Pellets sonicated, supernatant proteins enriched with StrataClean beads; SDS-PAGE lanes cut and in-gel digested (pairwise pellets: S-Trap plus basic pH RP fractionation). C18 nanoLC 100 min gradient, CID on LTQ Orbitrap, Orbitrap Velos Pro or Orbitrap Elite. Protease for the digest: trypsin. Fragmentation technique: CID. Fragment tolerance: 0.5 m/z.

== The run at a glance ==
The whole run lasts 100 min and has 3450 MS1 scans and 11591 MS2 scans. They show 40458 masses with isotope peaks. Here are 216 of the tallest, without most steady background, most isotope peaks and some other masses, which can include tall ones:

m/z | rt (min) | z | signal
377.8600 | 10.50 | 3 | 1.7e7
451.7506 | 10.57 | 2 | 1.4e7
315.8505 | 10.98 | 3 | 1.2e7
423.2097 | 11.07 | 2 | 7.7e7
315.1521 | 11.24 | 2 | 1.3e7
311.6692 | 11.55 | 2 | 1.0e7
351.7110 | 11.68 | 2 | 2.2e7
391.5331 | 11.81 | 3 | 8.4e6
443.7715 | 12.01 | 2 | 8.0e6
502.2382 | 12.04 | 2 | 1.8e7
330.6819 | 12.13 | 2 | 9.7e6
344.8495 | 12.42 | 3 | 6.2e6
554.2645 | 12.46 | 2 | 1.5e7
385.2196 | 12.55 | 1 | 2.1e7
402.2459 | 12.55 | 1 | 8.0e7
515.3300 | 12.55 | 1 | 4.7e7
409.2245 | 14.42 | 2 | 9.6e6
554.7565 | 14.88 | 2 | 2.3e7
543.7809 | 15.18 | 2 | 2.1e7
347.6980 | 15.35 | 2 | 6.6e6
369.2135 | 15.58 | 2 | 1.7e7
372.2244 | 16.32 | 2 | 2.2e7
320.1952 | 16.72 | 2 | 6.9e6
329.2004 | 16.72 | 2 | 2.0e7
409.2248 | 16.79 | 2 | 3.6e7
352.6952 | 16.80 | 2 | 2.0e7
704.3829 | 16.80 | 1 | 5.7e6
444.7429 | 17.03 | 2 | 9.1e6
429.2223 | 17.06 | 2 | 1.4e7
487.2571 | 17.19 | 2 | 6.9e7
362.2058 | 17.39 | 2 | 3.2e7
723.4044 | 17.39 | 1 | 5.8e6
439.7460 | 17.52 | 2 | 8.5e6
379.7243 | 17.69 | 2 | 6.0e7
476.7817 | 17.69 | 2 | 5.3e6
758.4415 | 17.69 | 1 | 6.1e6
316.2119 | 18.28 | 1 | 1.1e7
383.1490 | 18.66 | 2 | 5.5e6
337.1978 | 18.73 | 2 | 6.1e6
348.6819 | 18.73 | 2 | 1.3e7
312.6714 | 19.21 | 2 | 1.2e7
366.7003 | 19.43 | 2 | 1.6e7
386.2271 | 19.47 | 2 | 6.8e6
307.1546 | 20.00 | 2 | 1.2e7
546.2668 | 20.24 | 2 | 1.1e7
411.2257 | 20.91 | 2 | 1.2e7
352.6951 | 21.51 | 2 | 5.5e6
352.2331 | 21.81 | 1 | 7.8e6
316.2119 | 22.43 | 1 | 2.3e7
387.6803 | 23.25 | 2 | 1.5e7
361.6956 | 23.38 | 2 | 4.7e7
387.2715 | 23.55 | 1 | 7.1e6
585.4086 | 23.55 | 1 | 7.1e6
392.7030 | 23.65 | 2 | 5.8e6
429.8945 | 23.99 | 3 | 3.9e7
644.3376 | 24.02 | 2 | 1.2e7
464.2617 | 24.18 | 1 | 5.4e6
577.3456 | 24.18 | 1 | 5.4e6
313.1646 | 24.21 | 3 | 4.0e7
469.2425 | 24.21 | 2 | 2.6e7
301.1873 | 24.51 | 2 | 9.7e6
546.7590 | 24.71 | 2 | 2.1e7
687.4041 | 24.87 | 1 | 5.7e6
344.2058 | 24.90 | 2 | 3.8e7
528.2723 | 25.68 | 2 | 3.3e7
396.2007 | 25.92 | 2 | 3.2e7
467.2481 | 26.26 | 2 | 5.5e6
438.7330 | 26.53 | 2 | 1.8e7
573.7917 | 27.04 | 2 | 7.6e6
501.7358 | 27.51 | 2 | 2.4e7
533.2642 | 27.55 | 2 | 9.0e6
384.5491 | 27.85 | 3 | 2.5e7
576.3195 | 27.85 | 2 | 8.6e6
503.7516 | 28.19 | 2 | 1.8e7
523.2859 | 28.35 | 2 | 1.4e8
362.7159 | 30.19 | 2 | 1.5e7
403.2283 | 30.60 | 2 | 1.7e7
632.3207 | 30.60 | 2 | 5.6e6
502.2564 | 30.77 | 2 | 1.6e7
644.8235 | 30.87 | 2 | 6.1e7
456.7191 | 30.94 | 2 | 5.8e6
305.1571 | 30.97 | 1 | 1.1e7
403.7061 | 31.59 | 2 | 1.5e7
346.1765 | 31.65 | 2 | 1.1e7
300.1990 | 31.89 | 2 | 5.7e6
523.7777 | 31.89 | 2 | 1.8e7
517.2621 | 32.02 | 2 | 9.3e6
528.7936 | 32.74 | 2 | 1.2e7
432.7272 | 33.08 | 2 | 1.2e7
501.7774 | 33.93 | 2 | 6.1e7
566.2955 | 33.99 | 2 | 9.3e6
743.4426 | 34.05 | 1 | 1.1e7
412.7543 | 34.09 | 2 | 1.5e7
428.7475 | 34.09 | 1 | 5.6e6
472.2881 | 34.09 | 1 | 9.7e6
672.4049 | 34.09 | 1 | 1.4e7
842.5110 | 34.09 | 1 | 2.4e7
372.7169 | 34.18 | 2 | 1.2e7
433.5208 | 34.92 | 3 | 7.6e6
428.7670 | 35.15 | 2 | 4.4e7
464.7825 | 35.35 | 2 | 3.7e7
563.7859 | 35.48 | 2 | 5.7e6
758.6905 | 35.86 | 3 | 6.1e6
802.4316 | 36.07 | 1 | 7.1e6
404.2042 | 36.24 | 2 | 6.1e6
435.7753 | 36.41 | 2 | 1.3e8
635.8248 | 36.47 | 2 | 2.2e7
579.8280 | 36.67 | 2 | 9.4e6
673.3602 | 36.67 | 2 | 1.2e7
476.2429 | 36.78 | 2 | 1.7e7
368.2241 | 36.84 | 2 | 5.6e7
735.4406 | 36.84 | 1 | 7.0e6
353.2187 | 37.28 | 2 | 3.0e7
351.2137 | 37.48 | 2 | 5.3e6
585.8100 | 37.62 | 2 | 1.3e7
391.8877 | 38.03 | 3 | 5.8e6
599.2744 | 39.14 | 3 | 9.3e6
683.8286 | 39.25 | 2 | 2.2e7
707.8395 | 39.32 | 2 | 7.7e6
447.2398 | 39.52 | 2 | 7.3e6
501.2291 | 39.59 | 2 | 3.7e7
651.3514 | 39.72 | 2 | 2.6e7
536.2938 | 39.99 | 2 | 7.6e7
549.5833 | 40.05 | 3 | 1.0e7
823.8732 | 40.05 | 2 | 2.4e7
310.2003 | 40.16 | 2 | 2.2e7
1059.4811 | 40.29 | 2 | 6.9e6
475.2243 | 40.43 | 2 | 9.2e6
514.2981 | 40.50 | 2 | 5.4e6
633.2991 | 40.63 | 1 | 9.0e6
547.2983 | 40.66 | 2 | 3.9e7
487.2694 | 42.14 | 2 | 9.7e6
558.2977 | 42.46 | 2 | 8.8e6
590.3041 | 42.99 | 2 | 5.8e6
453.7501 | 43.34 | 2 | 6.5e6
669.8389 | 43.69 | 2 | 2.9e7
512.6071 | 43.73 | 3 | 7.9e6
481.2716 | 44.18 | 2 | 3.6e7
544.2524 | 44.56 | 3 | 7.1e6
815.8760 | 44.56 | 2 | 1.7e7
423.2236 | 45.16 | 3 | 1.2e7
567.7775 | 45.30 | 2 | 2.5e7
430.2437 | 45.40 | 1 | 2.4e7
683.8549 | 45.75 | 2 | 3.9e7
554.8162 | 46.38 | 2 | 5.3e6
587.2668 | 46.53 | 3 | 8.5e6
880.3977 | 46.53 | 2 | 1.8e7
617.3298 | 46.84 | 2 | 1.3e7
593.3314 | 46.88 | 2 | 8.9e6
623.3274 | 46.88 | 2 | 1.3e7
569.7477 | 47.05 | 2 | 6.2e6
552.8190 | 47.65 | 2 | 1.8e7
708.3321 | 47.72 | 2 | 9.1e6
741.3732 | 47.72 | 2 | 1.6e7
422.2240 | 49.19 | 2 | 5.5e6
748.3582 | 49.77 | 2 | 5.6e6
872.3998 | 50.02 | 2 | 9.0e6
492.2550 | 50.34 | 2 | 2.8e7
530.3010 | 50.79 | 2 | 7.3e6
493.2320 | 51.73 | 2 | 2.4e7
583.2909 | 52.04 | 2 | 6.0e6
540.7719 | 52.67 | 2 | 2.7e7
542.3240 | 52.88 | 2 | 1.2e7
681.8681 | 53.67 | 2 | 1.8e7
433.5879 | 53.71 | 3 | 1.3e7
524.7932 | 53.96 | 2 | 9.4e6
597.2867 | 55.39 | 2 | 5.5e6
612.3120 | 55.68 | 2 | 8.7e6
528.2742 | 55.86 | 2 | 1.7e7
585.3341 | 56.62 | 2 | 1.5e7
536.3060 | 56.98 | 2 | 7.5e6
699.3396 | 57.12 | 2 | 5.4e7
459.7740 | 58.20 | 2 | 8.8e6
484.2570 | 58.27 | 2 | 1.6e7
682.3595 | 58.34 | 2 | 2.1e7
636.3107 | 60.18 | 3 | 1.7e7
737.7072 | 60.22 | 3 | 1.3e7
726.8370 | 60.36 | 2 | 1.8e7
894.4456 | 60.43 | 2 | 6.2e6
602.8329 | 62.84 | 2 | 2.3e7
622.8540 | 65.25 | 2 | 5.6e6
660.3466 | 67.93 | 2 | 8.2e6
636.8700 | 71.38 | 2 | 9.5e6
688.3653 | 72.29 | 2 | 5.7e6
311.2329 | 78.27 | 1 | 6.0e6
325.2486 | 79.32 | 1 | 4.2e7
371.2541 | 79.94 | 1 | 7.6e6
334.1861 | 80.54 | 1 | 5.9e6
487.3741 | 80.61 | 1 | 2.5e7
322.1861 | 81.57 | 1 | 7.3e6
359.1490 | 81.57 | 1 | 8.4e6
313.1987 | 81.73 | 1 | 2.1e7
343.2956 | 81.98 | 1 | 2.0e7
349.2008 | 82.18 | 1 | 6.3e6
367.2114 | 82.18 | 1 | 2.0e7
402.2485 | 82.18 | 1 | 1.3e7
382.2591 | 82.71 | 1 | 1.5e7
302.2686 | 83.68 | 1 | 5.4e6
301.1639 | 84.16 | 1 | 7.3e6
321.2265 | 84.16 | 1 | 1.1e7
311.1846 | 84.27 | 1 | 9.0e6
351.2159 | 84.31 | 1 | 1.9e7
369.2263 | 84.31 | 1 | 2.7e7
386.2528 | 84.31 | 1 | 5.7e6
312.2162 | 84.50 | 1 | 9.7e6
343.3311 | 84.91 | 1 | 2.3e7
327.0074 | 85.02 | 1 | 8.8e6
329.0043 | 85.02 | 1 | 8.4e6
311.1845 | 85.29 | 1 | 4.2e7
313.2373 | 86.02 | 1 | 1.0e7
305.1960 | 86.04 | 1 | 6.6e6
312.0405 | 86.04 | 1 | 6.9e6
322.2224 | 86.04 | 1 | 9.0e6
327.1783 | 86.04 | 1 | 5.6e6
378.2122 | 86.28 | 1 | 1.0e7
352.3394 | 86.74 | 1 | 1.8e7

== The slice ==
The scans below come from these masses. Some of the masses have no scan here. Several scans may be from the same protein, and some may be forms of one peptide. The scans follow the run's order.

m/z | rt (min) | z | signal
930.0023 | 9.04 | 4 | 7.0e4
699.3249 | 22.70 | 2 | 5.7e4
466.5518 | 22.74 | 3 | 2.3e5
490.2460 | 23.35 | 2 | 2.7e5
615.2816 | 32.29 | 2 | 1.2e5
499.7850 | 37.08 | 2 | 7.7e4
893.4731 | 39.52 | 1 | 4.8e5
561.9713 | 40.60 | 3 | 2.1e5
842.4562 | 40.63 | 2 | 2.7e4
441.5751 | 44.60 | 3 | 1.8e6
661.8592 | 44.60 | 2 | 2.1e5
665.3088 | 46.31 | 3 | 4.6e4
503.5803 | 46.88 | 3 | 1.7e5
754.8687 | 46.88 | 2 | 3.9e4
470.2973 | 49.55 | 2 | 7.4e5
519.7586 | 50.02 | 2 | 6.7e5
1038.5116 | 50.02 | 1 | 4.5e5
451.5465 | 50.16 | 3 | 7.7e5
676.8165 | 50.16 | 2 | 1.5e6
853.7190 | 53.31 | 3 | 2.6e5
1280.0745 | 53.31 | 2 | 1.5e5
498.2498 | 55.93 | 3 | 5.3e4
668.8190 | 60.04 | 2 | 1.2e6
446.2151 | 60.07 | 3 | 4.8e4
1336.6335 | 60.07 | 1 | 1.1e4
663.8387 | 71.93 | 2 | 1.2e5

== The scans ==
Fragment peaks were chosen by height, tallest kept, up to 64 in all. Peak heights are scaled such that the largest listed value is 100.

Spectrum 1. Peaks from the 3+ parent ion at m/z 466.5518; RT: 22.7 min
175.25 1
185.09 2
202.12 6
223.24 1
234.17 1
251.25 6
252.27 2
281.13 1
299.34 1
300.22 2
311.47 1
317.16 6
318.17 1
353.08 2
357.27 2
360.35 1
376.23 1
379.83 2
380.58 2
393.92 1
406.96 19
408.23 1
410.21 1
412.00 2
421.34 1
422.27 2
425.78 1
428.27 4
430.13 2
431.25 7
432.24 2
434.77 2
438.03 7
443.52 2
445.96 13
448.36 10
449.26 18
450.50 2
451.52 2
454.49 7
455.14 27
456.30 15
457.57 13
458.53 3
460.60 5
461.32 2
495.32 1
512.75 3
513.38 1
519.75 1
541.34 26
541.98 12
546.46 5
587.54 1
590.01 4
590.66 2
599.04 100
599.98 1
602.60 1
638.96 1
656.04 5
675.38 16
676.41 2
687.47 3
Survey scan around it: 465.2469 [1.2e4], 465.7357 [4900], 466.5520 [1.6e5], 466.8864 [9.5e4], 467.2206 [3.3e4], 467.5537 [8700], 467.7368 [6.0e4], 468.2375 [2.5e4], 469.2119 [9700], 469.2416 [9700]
Top hit: SNDGVLHEDANAR (confidence 0.99)
Protein: SH3 domain-containing protein (SAMN02745229_02821, A0A1M5ZXX2, Butyrivibrio fibrisolvens)
Annotation:
b2-NH3+	185.09
b2+	202.12
b3-NH3+	300.22
b3+	317.16
y7++	406.96
y4+	431.25
y4+ M+1	432.24
b5-H2O+	455.14
y9++	512.75
y10++	541.34
y11++	599.04
y12++	656.04
y6+	675.38
y6+ M+1	676.41

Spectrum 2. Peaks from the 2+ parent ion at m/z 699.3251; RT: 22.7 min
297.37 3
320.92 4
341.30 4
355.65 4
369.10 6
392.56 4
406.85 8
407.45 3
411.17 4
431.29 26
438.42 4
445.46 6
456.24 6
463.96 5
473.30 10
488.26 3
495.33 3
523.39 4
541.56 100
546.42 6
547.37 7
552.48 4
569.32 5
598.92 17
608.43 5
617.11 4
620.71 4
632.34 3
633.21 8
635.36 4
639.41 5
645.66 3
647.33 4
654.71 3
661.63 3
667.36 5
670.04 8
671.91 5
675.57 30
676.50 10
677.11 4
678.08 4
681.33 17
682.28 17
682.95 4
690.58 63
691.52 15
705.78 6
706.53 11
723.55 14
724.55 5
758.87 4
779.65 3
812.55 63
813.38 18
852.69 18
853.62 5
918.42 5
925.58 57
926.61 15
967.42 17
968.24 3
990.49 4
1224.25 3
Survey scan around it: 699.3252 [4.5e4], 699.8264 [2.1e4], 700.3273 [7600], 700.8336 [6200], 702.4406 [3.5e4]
Same neutral mass as scan 1, at another charge and at about the same time. The peaks in common include scan 1's y4+, y6+, y7++, y10++ and y11++.
Top hit: SNDGVLHEDANAR (confidence 0.99)
Protein: SH3 domain-containing protein (SAMN02745229_02821, A0A1M5ZXX2, Butyrivibrio fibrisolvens)
Annotation:
y7++	406.85
y4+	431.29
a5+	445.46
b5-NH3+	456.24
b5+	473.30
y10++	541.56
y5+	546.42
b6-NH3+	569.32
y11++	598.92
y6+	675.57
y6+ M+1	676.50
precursor-H2O++	690.58
b7-NH3+	706.53
b7+	723.55
b7+ M+1	724.55
y7+	812.55
y7+ M+1	813.38
b8+	852.69
b8+ M+1	853.62
y8+	925.58
y8+ M+1	926.61
b9+	967.42
b9+ M+1	968.24

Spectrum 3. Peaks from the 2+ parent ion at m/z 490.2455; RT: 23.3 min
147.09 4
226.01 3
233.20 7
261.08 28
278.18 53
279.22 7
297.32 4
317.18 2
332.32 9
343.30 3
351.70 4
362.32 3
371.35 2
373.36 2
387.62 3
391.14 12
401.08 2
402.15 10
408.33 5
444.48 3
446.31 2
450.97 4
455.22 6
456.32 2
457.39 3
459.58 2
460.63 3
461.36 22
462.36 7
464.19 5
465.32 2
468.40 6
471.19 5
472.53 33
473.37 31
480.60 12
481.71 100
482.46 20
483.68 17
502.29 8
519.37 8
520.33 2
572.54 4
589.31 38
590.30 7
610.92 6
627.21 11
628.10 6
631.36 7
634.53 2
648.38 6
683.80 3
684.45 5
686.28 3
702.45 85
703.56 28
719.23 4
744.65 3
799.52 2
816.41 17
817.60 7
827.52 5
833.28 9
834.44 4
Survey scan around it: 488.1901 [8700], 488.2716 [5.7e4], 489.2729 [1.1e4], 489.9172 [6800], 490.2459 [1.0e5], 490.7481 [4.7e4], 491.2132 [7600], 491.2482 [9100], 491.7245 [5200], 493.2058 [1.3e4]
Top hit: YNLQEANK (confidence 0.99)
Protein: SH3 domain-containing protein (SAMN02745229_02821, A0A1M5ZXX2, Butyrivibrio fibrisolvens)
Annotation:
y1+	147.09
b2-NH3+ or y2+	261.08
b2+	278.18
y3+	332.32
b3-H2O+	373.36
b3+	391.14
y4+	461.36
y4+ M+1	462.36
precursor-H2O++	481.71
b4-NH3+	502.29
b4+	519.37
b4+ M+1	520.33
y5+	589.31
y5+ M+1	590.30
b5-NH3+	631.36
b5+	648.38
y6-H2O+	684.45
y6+	702.45
y6+ M+1	703.56
b6+	719.23
y7-NH3+	799.52
y7+ or b7-NH3+	816.41
b7+	833.28
b7+ M+1	834.44

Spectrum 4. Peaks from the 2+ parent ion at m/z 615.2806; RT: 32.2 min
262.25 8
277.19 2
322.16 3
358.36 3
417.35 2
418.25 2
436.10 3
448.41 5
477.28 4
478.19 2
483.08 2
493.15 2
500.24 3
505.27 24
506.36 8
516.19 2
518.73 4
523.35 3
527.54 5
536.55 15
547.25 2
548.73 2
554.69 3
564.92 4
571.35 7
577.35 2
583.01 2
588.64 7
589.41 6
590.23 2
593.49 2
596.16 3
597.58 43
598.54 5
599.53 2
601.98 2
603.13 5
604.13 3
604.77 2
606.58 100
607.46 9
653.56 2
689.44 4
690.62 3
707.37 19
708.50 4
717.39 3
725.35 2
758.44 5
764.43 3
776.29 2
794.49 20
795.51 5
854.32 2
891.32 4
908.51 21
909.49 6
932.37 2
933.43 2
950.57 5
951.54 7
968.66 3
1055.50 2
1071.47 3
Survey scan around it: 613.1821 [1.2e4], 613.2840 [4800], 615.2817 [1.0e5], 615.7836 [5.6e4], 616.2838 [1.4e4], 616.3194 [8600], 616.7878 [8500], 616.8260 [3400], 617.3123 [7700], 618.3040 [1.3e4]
Top hit: TGYNSTTGWSR (confidence 0.99)
Protein: SH3 domain-containing protein (SAMN02745229_02821, A0A1M5ZXX2, Butyrivibrio fibrisolvens)
Annotation:
y2+	262.25
b3+	322.16
y3+	448.41
y4+ or b5-H2O+	505.27
b5+	523.35
y9++	536.55
y6-H2O+	689.44
y6+ or b7-H2O+	707.37
b7+	725.35
b8-H2O+	764.43
y7+	794.49
y7+ M+1	795.51
y8+	908.51
y8+ M+1	909.49
b9-H2O+	950.57
b9-NH3+	951.54
b9+	968.66
b10+	1055.50
y9+	1071.47

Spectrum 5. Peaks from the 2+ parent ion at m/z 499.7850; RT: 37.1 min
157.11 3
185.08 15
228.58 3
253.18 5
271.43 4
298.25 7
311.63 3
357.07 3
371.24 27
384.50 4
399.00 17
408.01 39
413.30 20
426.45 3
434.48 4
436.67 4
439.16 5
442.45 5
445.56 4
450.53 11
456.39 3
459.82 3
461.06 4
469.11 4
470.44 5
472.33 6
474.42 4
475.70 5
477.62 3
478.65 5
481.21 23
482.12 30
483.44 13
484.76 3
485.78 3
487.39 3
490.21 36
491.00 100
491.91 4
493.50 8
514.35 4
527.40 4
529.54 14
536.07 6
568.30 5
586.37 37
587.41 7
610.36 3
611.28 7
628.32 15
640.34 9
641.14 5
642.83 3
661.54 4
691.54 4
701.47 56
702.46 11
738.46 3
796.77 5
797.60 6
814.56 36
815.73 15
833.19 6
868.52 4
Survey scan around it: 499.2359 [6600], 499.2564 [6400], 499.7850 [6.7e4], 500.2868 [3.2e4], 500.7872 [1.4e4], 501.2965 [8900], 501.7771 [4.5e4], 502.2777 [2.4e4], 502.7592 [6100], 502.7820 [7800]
Top hit: LAIDGGTPVR (confidence 0.99)
Protein: UDP-4-amino-4,6-dideoxy-N-acetyl-beta-L-altrosamine transaminase (SAMN02745229_02885, A0A1M6A589, Butyrivibrio fibrisolvens)
Annotation:
b2+	185.08
b3+	298.25
y3+	371.24
y8-H2O++	399.00
y8++	408.01
b4+	413.30
b5+	470.44
y4+	472.33
precursor-H2O++	491.00
b6+	527.40
y5+	529.54
y6-H2O+	568.30
y6+	586.37
y6+ M+1	587.41
b7-H2O+	610.36
b7+	628.32
y7+	701.47
y7+ M+1	702.46
y8+	814.56
y8+ M+1	815.73
y9-NH3+	868.52

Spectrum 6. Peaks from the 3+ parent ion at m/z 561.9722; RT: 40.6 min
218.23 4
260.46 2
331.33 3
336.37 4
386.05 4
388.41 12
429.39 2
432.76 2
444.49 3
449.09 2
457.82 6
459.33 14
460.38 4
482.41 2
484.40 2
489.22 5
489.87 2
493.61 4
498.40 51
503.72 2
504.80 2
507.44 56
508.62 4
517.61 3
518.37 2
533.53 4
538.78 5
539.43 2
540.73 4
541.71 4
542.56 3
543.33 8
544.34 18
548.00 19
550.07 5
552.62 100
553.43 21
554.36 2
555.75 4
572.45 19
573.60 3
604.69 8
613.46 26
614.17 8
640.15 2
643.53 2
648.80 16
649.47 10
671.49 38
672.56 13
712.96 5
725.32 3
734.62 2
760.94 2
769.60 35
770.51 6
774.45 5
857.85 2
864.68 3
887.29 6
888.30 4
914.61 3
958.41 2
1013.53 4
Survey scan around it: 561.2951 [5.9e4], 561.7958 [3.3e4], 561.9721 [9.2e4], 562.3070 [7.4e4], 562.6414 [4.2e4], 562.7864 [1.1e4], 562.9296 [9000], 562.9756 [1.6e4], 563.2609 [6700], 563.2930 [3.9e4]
Top hit: DRPSQGEGSVVIAQIK (confidence 0.99)
Protein: SH3 domain-containing protein (SAMN02745229_02821, A0A1M5ZXX2, Butyrivibrio fibrisolvens)
Annotation:
y6++	336.37
y3+	388.41
y4+	459.33
y4+ M+1	460.38
b10-H2O++	498.40
b10++	507.44
b11-H2O++	548.00
y5+	572.45
y5+ M+1	573.60
b12++	613.46
b13++	648.80
y6+	671.49
y6+ M+1	672.56
b14++	712.96
b15++	769.60
y9+	914.61
b10+	1013.53

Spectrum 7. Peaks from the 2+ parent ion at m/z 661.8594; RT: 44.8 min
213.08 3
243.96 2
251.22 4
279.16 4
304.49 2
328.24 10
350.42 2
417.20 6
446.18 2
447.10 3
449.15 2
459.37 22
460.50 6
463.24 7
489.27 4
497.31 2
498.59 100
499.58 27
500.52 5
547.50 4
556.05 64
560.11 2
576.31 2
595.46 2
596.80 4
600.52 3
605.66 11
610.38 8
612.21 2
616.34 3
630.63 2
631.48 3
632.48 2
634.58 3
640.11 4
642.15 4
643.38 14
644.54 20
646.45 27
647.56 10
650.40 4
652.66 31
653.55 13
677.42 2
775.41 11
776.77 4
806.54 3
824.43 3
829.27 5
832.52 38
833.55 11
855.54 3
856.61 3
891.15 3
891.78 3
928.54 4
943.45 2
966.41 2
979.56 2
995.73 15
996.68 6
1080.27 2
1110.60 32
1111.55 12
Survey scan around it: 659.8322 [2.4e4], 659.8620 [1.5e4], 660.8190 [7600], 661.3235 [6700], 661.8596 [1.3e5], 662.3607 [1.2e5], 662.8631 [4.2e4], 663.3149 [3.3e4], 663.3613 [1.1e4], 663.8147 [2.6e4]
Top hit: LVDYGEFPVKR (confidence 0.99)
Protein: ABC-type glycerol-3-phosphate transport system, substrate-binding protein (SAMN02745229_00490, A0A1M5T5D0, Butyrivibrio fibrisolvens)
Annotation:
b2+	213.08
b3+	328.24
a4+	463.24
y8++	498.59
y9++	556.05
y10++	605.66
y5+	646.45
y5+ M+1	647.56
precursor-H2O++	652.66
b6+	677.42
y6+	775.41
b7-H2O+	806.54
b7+	824.43
y7+	832.52
y7+ M+1	833.55
y8+	995.73
y8+ M+1	996.68
y9+	1110.60
y9+ M+1	1111.55

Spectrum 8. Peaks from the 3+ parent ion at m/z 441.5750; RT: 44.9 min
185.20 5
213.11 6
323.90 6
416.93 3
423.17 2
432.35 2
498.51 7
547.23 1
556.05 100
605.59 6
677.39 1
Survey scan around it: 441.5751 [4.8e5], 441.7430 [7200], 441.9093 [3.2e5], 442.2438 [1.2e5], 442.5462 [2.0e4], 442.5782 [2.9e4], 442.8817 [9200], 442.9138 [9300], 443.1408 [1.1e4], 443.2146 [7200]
The same neutral mass as scan 7, in a different charge state and at about the same time. Recurring here: that scan's b2+, b6+, y8++, y9++ and y10++.
Top hit: LVDYGEFPVKR (confidence 0.99)
Protein: ABC-type glycerol-3-phosphate transport system, substrate-binding protein (SAMN02745229_00490, A0A1M5T5D0, Butyrivibrio fibrisolvens)
Annotation:
a2+	185.20
b2+	213.11
y5++	323.90
y7++	416.93
y8++	498.51
y9++	556.05
y10++	605.59
b6+	677.39

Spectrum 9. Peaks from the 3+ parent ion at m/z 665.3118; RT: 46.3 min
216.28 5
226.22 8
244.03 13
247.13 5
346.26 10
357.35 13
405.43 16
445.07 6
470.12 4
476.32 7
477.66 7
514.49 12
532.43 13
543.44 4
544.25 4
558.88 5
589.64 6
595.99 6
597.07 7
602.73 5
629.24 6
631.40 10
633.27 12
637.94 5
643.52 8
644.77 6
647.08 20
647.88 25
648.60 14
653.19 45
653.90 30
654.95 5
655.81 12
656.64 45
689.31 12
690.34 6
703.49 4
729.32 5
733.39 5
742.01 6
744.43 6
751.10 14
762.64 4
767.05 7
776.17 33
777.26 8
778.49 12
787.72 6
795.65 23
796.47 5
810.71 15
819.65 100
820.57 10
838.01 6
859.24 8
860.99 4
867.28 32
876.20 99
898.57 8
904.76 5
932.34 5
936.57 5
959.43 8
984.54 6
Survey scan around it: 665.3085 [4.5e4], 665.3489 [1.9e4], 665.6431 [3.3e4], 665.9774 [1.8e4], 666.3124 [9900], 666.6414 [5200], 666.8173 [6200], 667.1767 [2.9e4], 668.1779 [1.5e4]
Top hit: NELSN[Deamidated]GKDWDTGSLAGSNK (confidence 0.90)
Protein: SH3 domain-containing protein (SAMN02745229_02821, A0A1M5ZXX2, Butyrivibrio fibrisolvens)
Annotation:
a2+	216.28
b2-H2O+	226.22
b2+	244.03
b3+	357.35
y4+	405.43
y5+	476.32
b9-H2O++	514.49
y6+	589.64
b11++	631.40
b13++	703.49
y8+	733.39
b7+	744.43
b14-H2O++	751.10
y15++	776.17
b15++	795.65
y16-H2O++	810.71
y16++	819.65
b17++ or y17-H2O++	867.28
y17++	876.20

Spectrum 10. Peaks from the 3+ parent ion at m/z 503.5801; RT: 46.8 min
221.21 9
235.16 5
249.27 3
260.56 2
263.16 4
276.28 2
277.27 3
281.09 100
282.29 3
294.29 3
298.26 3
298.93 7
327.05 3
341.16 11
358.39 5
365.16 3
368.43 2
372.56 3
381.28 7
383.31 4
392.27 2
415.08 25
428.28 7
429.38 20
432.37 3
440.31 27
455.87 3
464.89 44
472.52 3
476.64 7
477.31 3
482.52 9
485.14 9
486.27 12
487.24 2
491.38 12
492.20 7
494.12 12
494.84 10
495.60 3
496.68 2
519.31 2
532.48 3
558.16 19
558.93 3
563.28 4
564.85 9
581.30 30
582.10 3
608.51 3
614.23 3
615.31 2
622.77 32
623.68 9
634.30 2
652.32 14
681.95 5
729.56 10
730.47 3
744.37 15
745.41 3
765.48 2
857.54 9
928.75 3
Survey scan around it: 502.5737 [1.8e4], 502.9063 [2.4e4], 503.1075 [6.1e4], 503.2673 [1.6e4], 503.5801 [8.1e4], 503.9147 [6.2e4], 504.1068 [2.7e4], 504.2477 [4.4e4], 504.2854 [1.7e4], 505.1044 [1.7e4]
Top hit: RSELEELAAESM[Oxidation]K (confidence 0.99)
Protein: ABC-type glycerol-3-phosphate transport system, substrate-binding protein (SAMN02745229_00490, A0A1M5T5D0, Butyrivibrio fibrisolvens)
Annotation:
y2+	294.29
y3+	381.28
y7++	383.31
b7++	429.38
b8++	464.89
b4+	486.27
b4+ M+1	487.24
b9-H2O++	491.38
y5-H2O+	563.28
b10++	564.85
y5+	581.30
b11++	608.51
y6+	652.32
b12++	681.95
b6+	744.37
b6+ M+1	745.41
y7+	765.48
b7+	857.54

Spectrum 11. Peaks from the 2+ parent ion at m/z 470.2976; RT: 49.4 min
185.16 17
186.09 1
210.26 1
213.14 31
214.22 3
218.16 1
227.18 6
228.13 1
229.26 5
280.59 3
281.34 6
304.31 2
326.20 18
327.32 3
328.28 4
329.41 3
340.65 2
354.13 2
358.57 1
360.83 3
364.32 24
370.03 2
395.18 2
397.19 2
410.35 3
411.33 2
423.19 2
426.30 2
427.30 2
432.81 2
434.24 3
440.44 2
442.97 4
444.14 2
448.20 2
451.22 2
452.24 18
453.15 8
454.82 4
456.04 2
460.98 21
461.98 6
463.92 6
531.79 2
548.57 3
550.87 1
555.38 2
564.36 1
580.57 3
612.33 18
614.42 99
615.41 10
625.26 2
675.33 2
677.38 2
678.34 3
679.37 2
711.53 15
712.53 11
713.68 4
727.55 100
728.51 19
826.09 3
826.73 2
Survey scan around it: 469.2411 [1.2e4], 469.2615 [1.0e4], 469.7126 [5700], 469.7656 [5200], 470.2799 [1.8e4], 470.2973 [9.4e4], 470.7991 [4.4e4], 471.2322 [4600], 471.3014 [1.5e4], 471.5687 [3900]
Top hit: not identified

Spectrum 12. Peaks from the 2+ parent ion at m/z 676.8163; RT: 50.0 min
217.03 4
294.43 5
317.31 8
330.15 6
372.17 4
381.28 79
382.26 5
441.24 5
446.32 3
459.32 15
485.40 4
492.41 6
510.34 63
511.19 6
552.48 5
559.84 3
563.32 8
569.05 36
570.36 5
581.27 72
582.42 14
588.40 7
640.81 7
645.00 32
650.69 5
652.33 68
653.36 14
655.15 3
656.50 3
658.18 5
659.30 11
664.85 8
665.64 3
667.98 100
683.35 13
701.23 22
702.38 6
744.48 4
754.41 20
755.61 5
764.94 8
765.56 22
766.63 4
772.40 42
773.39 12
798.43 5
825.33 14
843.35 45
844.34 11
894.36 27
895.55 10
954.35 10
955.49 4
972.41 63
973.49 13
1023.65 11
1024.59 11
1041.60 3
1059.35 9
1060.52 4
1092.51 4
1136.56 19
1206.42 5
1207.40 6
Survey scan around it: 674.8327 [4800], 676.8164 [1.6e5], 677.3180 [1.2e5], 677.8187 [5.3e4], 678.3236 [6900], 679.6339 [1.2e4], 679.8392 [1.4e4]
Against scan 10, the neutral mass is about 156.10 Da lighter. The peaks in common include that scan's y3+, y5+, y6+ and y7+. Shifted by that mass: scan 10's b4+ to 330.15 (b3+ here), b6+ to 588.40 (b5+ here), b7+ to 701.23 (b6+ here).
Top hit: SELEELAAESM[Oxidation]K (confidence 0.99)
Protein: ABC-type glycerol-3-phosphate transport system, substrate-binding protein (SAMN02745229_00490, A0A1M5T5D0, Butyrivibrio fibrisolvens)
Annotation:
b2+	217.03
b3+	330.15
y3+	381.28
y3+ M+1	382.26
b4-H2O+	441.24
b4+	459.32
y4+	510.34
y4+ M+1	511.19
y5-H2O+	563.32
y10++	569.05
b5-H2O+	570.36
y5+	581.27
y5+ M+1	582.42
b5+	588.40
y6+	652.33
y6+ M+1	653.36
precursor-H2O++	667.98
b6-H2O+	683.35
b6+	701.23
b6+ M+1	702.38
a7+	744.48
b7-H2O+	754.41
b7-H2O+ M+1	755.61
y7+	765.56
y7+ M+1	766.63
b7+	772.40
b7+ M+1	773.39
b8-H2O+	825.33
b8+	843.35
b8+ M+1	844.34
y8+	894.36
y8+ M+1	895.55
b9-H2O+	954.35
b9-H2O+ M+1	955.49
b9+	972.41
b9+ M+1	973.49
y9+	1023.65
b10-H2O+	1041.60
b10+	1059.35
b10+ M+1	1060.52
y10+	1136.56
b11+	1206.42

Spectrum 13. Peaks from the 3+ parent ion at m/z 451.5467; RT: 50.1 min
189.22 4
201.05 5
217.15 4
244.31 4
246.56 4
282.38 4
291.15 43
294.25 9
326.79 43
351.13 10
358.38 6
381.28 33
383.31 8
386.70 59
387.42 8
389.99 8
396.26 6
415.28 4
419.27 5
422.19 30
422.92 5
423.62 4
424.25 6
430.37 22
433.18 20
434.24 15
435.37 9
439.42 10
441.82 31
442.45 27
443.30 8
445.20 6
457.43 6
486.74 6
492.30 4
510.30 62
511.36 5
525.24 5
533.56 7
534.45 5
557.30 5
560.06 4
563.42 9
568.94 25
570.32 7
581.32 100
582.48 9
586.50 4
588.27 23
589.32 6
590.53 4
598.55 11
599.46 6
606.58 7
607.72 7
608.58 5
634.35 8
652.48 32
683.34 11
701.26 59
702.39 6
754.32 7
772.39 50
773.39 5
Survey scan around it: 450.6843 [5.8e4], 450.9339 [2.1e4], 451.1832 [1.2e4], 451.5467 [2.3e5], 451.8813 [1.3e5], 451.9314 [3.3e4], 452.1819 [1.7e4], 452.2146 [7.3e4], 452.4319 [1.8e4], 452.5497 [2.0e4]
Same neutral mass as scan 12, in a different charge state and at about the same time. The peaks in common include that scan's b5+, b6+, b7+, y3+, y4+, y5+, y6+ and y10++.
Top hit: SELEELAAESM[Oxidation]K (confidence 0.99)
Protein: ABC-type glycerol-3-phosphate transport system, substrate-binding protein (SAMN02745229_00490, A0A1M5T5D0, Butyrivibrio fibrisolvens)
Annotation:
a2+	189.22
b2+	217.15
y5++	291.15
y2+	294.25
y6++	326.79
b6++	351.13
y3+	381.28
y7++	383.31
b7++	386.70
b8++	422.19
y4-H2O+	492.30
y4+	510.30
y4+ M+1	511.36
y10++	568.94
b5-H2O+	570.32
y5+	581.32
y5+ M+1	582.48
b5+	588.27
b5+ M+1	589.32
y6+	652.48
b6-H2O+	683.34
b6+	701.26
b6+ M+1	702.39
b7+	772.39
b7+ M+1	773.39

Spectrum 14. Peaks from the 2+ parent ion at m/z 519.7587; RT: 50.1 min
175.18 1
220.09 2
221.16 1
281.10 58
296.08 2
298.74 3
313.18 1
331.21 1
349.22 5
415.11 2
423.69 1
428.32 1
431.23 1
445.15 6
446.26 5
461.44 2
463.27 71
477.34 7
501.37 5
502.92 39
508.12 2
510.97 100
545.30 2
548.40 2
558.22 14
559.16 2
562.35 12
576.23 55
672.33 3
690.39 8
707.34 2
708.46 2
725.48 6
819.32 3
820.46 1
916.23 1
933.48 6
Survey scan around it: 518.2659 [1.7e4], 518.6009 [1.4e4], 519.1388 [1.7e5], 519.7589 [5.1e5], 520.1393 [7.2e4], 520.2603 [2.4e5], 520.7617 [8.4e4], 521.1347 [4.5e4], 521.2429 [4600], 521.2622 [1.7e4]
Top hit: ISIYVNENS (confidence 0.99)
Protein: ABC-type glycerol-3-phosphate transport system, substrate-binding protein (SAMN02745229_00490, A0A1M5T5D0, Butyrivibrio fibrisolvens)
Annotation:
y3+	349.22
y4-H2O+	445.15
y4+	463.27
b4+	477.34
precursor-H2O++	510.97
b5-H2O+	558.22
b5-H2O+ M+1	559.16
y5+	562.35
b5+	576.23
b6-H2O+	672.33
b6+	690.39
y6+	725.48
b7+	819.32
b8+	933.48

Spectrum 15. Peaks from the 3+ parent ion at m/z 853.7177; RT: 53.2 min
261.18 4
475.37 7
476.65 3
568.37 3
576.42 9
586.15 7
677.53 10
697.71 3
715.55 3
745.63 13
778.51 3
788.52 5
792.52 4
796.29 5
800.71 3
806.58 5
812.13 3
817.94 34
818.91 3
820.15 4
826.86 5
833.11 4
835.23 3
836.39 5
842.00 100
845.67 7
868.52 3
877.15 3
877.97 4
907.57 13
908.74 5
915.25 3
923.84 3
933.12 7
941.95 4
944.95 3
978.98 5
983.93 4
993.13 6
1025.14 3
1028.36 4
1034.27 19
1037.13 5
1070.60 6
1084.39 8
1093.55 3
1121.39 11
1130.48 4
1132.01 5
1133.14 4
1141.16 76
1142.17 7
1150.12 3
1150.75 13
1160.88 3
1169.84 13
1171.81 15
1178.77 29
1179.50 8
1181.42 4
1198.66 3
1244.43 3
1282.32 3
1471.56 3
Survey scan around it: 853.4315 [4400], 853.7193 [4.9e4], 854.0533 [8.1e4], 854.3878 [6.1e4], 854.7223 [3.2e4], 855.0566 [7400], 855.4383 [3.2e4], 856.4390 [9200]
Top hit: AQTWVNEDGEEETYTETTTIGGK (confidence 0.99)
Protein: ABC-type glycerol-3-phosphate transport system, substrate-binding protein (SAMN02745229_00490, A0A1M5T5D0, Butyrivibrio fibrisolvens)
Annotation:
y3+	261.18
y5+	475.37
b5-H2O+	568.37
y6+	576.42
y7+	677.53
y13++	715.55
b13++	745.63
y8-H2O+	788.52
y8+	806.58
b14-H2O++	817.94
b15-H2O++	868.52
y9+	907.57
y9+ M+1	908.74
b16++	941.95
b18-H2O++	1034.27
y19++	1037.13
y10+	1070.60
b19++	1093.55
y20-H2O++ or y20-NH3++	1121.39
b10+	1130.48
b20-H2O++	1141.16
b20++	1150.12
b21-H2O++	1169.84
y11+ or y21-H2O++	1171.81
b21++	1178.77

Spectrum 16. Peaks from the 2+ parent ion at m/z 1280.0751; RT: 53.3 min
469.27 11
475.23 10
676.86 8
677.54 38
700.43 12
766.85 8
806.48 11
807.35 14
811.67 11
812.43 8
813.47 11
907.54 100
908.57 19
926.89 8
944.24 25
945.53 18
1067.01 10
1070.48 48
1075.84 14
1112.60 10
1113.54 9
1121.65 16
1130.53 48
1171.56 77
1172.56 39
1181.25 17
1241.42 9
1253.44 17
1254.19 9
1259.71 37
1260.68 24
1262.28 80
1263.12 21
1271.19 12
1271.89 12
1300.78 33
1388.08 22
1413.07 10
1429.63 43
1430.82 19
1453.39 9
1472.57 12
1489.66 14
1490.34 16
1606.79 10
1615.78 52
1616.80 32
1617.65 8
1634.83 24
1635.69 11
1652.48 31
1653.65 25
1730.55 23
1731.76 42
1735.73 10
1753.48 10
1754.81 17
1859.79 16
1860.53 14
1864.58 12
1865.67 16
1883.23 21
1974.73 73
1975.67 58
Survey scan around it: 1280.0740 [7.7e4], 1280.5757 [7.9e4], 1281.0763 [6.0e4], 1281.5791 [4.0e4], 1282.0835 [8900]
Same neutral mass as scan 15, in a different charge state and at about the same time. The peaks in common include scan 15's b10+, y5+, y7+, y8+, y9+ and y10+.
Top hit: AQTWVNEDGEEETYTETTTIGGK (confidence 0.99)
Protein: ABC-type glycerol-3-phosphate transport system, substrate-binding protein (SAMN02745229_00490, A0A1M5T5D0, Butyrivibrio fibrisolvens)
Annotation:
b4-H2O+	469.27
y5+	475.23
y7+	677.54
b6+	700.43
y8+	806.48
y9+	907.54
y9+ M+1	908.57
b8+	944.24
y10+	1070.48
b10-H2O+	1112.60
b10+	1130.53
y11+	1171.56
y11+ M+1	1172.56
b11-H2O+	1241.42
b11+	1259.71
b11+ M+1	1260.68
precursor-H2O++	1271.19
precursor-NH3++	1271.89
y12+	1300.78
y13+	1429.63
y13+ M+1	1430.82
b13-NH3+	1472.57
b13+	1489.66
y15+	1615.78
y15+ M+1	1616.80
b14+	1652.48
b14+ M+1	1653.65
y16+	1730.55
b15-H2O+	1735.73
y17+	1859.79
b16-NH3+	1865.67

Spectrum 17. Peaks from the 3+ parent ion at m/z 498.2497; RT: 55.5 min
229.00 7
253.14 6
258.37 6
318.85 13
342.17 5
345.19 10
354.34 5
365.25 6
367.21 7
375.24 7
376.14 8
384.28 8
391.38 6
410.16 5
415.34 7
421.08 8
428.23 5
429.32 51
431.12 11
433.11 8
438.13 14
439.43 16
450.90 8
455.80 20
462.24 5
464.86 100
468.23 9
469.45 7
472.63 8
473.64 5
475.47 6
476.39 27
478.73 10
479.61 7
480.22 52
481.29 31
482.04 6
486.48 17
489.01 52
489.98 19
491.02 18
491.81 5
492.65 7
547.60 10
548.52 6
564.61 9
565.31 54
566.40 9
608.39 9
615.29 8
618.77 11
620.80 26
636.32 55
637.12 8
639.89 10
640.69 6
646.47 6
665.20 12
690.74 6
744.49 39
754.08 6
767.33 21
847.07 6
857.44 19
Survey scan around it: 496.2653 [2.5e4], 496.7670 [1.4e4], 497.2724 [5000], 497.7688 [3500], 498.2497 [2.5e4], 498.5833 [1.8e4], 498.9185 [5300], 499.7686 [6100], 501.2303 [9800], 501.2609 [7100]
Relative to scan 10, this peptide measures about 15.99 Da lighter. Shared peaks include scan 10's b6+, b7+, b7++, b8++ and b11++. Moved by the same mass, divided by the ion's charge: scan 10's y3+ to 365.25, y5+ to 565.31, y6+ to 636.32, y7++ to 375.24.
Top hit: RSELEELAAESMK (confidence 0.99)
Protein: ABC-type glycerol-3-phosphate transport system, substrate-binding protein (SAMN02745229_00490, A0A1M5T5D0, Butyrivibrio fibrisolvens)
Annotation:
y6++	318.85
a3+	345.19
y3+	365.25
y7++	375.24
b7++	429.32
b8-H2O++	455.80
b8++	464.86
b4-H2O+	468.23
y5+	565.31
y5+ M+1	566.40
b11++	608.39
b5+	615.29
y6+	636.32
b6+	744.49
b7+	857.44

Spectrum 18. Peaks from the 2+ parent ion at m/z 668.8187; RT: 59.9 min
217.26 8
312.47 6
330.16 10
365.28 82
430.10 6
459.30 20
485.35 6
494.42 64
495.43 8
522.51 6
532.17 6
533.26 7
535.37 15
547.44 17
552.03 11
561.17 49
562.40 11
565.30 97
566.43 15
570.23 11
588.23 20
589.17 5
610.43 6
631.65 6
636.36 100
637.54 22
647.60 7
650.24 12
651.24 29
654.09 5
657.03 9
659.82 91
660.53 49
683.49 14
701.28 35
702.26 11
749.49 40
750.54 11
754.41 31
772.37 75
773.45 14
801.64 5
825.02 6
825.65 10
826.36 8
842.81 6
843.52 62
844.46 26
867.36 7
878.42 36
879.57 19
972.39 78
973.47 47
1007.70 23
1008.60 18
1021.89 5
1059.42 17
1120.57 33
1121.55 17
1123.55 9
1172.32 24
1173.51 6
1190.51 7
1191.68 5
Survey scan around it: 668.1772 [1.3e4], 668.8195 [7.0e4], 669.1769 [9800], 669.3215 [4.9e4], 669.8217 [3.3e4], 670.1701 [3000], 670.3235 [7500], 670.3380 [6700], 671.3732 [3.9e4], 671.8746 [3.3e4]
Compared with scan 12, this peptide measures about 16.00 Da lighter. Shared peaks include that scan's b3+, b4+, b5+, b6+, b7+, b8+, b9+ and b10+. Shifted by that mass: that scan's b11+ to 1190.51, y3+ to 365.28, y4+ to 494.42, y5+ to 565.30, y6+ to 636.36.
Top hit: SELEELAAESMK (confidence 0.99)
Protein: ABC-type glycerol-3-phosphate transport system, substrate-binding protein (SAMN02745229_00490, A0A1M5T5D0, Butyrivibrio fibrisolvens)
Annotation:
b2+	217.26
b3+	330.16
y3+	365.28
b4+	459.30
y4+	494.42
y4+ M+1	495.43
y5-H2O+	547.44
y10-H2O++	552.03
y10++	561.17
y5+	565.30
y5+ M+1	566.43
b5-H2O+	570.23
b5+	588.23
b5+ M+1	589.17
y6+	636.36
y6+ M+1	637.54
precursor-H2O++	659.82
b6-H2O+	683.49
b6+	701.28
b6+ M+1	702.26
y7+	749.49
y7+ M+1	750.54
b7-H2O+	754.41
b7+	772.37
b7+ M+1	773.45
b8+	843.52
b8+ M+1	844.46
y8+	878.42
y8+ M+1	879.57
b9+	972.39
b9+ M+1	973.47
y9+	1007.70
y9+ M+1	1008.60
b10+	1059.42
y10+	1120.57
y10+ M+1	1121.55
b11+	1190.51
b11+ M+1	1191.68

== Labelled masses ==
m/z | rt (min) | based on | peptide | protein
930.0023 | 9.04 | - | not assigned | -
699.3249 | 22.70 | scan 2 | SNDGVLHEDANAR | SH3 domain-containing protein (A0A1M5ZXX2)
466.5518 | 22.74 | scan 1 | SNDGVLHEDANAR | SH3 domain-containing protein (A0A1M5ZXX2)
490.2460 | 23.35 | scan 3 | YNLQEANK | SH3 domain-containing protein (A0A1M5ZXX2)
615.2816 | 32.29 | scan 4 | TGYNSTTGWSR | SH3 domain-containing protein (A0A1M5ZXX2)
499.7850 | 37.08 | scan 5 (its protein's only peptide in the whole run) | LAIDGGTPVR | UDP-4-amino-4,6-dideoxy-N-acetyl-beta-L-altrosamine transaminase (A0A1M6A589) (rests on one peptide)
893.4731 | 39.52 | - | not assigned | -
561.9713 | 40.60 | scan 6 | DRPSQGEGSVVIAQIK | SH3 domain-containing protein (A0A1M5ZXX2)
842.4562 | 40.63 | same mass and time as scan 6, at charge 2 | DRPSQGEGSVVIAQIK | SH3 domain-containing protein (A0A1M5ZXX2)
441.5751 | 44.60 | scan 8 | LVDYGEFPVKR | ABC-type glycerol-3-phosphate transport system, substrate-binding protein (A0A1M5T5D0)
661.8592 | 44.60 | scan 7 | LVDYGEFPVKR | ABC-type glycerol-3-phosphate transport system, substrate-binding protein (A0A1M5T5D0)
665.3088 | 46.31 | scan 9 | NELSN[Deamidated]GKDWDTGSLAGSNK | SH3 domain-containing protein (A0A1M5ZXX2)
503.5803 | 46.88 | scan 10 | RSELEELAAESM[Oxidation]K | ABC-type glycerol-3-phosphate transport system, substrate-binding protein (A0A1M5T5D0)
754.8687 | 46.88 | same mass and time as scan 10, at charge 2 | RSELEELAAESM[Oxidation]K | ABC-type glycerol-3-phosphate transport system, substrate-binding protein (A0A1M5T5D0)
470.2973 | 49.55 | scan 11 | not assigned | -
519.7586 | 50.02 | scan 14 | ISIYVNENS | ABC-type glycerol-3-phosphate transport system, substrate-binding protein (A0A1M5T5D0)
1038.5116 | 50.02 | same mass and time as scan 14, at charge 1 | ISIYVNENS | ABC-type glycerol-3-phosphate transport system, substrate-binding protein (A0A1M5T5D0)
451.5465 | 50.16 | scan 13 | SELEELAAESM[Oxidation]K | ABC-type glycerol-3-phosphate transport system, substrate-binding protein (A0A1M5T5D0)
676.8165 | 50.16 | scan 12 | SELEELAAESM[Oxidation]K | ABC-type glycerol-3-phosphate transport system, substrate-binding protein (A0A1M5T5D0)
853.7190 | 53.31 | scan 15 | AQTWVNEDGEEETYTETTTIGGK | ABC-type glycerol-3-phosphate transport system, substrate-binding protein (A0A1M5T5D0)
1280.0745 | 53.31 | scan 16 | AQTWVNEDGEEETYTETTTIGGK | ABC-type glycerol-3-phosphate transport system, substrate-binding protein (A0A1M5T5D0)
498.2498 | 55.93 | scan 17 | RSELEELAAESMK | ABC-type glycerol-3-phosphate transport system, substrate-binding protein (A0A1M5T5D0)
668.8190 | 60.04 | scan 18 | SELEELAAESMK | ABC-type glycerol-3-phosphate transport system, substrate-binding protein (A0A1M5T5D0)
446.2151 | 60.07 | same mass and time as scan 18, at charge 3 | SELEELAAESMK | ABC-type glycerol-3-phosphate transport system, substrate-binding protein (A0A1M5T5D0)
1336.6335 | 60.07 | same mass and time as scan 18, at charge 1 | SELEELAAESMK | ABC-type glycerol-3-phosphate transport system, substrate-binding protein (A0A1M5T5D0)
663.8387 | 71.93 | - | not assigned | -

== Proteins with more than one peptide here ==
- Scans 1, 2, 3, 4, 6 and 9: 5 peptides of SH3 domain-containing protein (SAMN02745229_02821, A0A1M5ZXX2, Butyrivibrio fibrisolvens). These scans cover residues 213-233, 319-337, 427-442 and 450-460 of its 479 residues.
- Scans 7, 8, 10, 12, 13, 14, 15, 16, 17 and 18: 5 peptides of ABC-type glycerol-3-phosphate transport system, substrate-binding protein (SAMN02745229_00490, A0A1M5T5D0, Butyrivibrio fibrisolvens). These scans cover residues 639-684 and 745-753 of its 753 residues.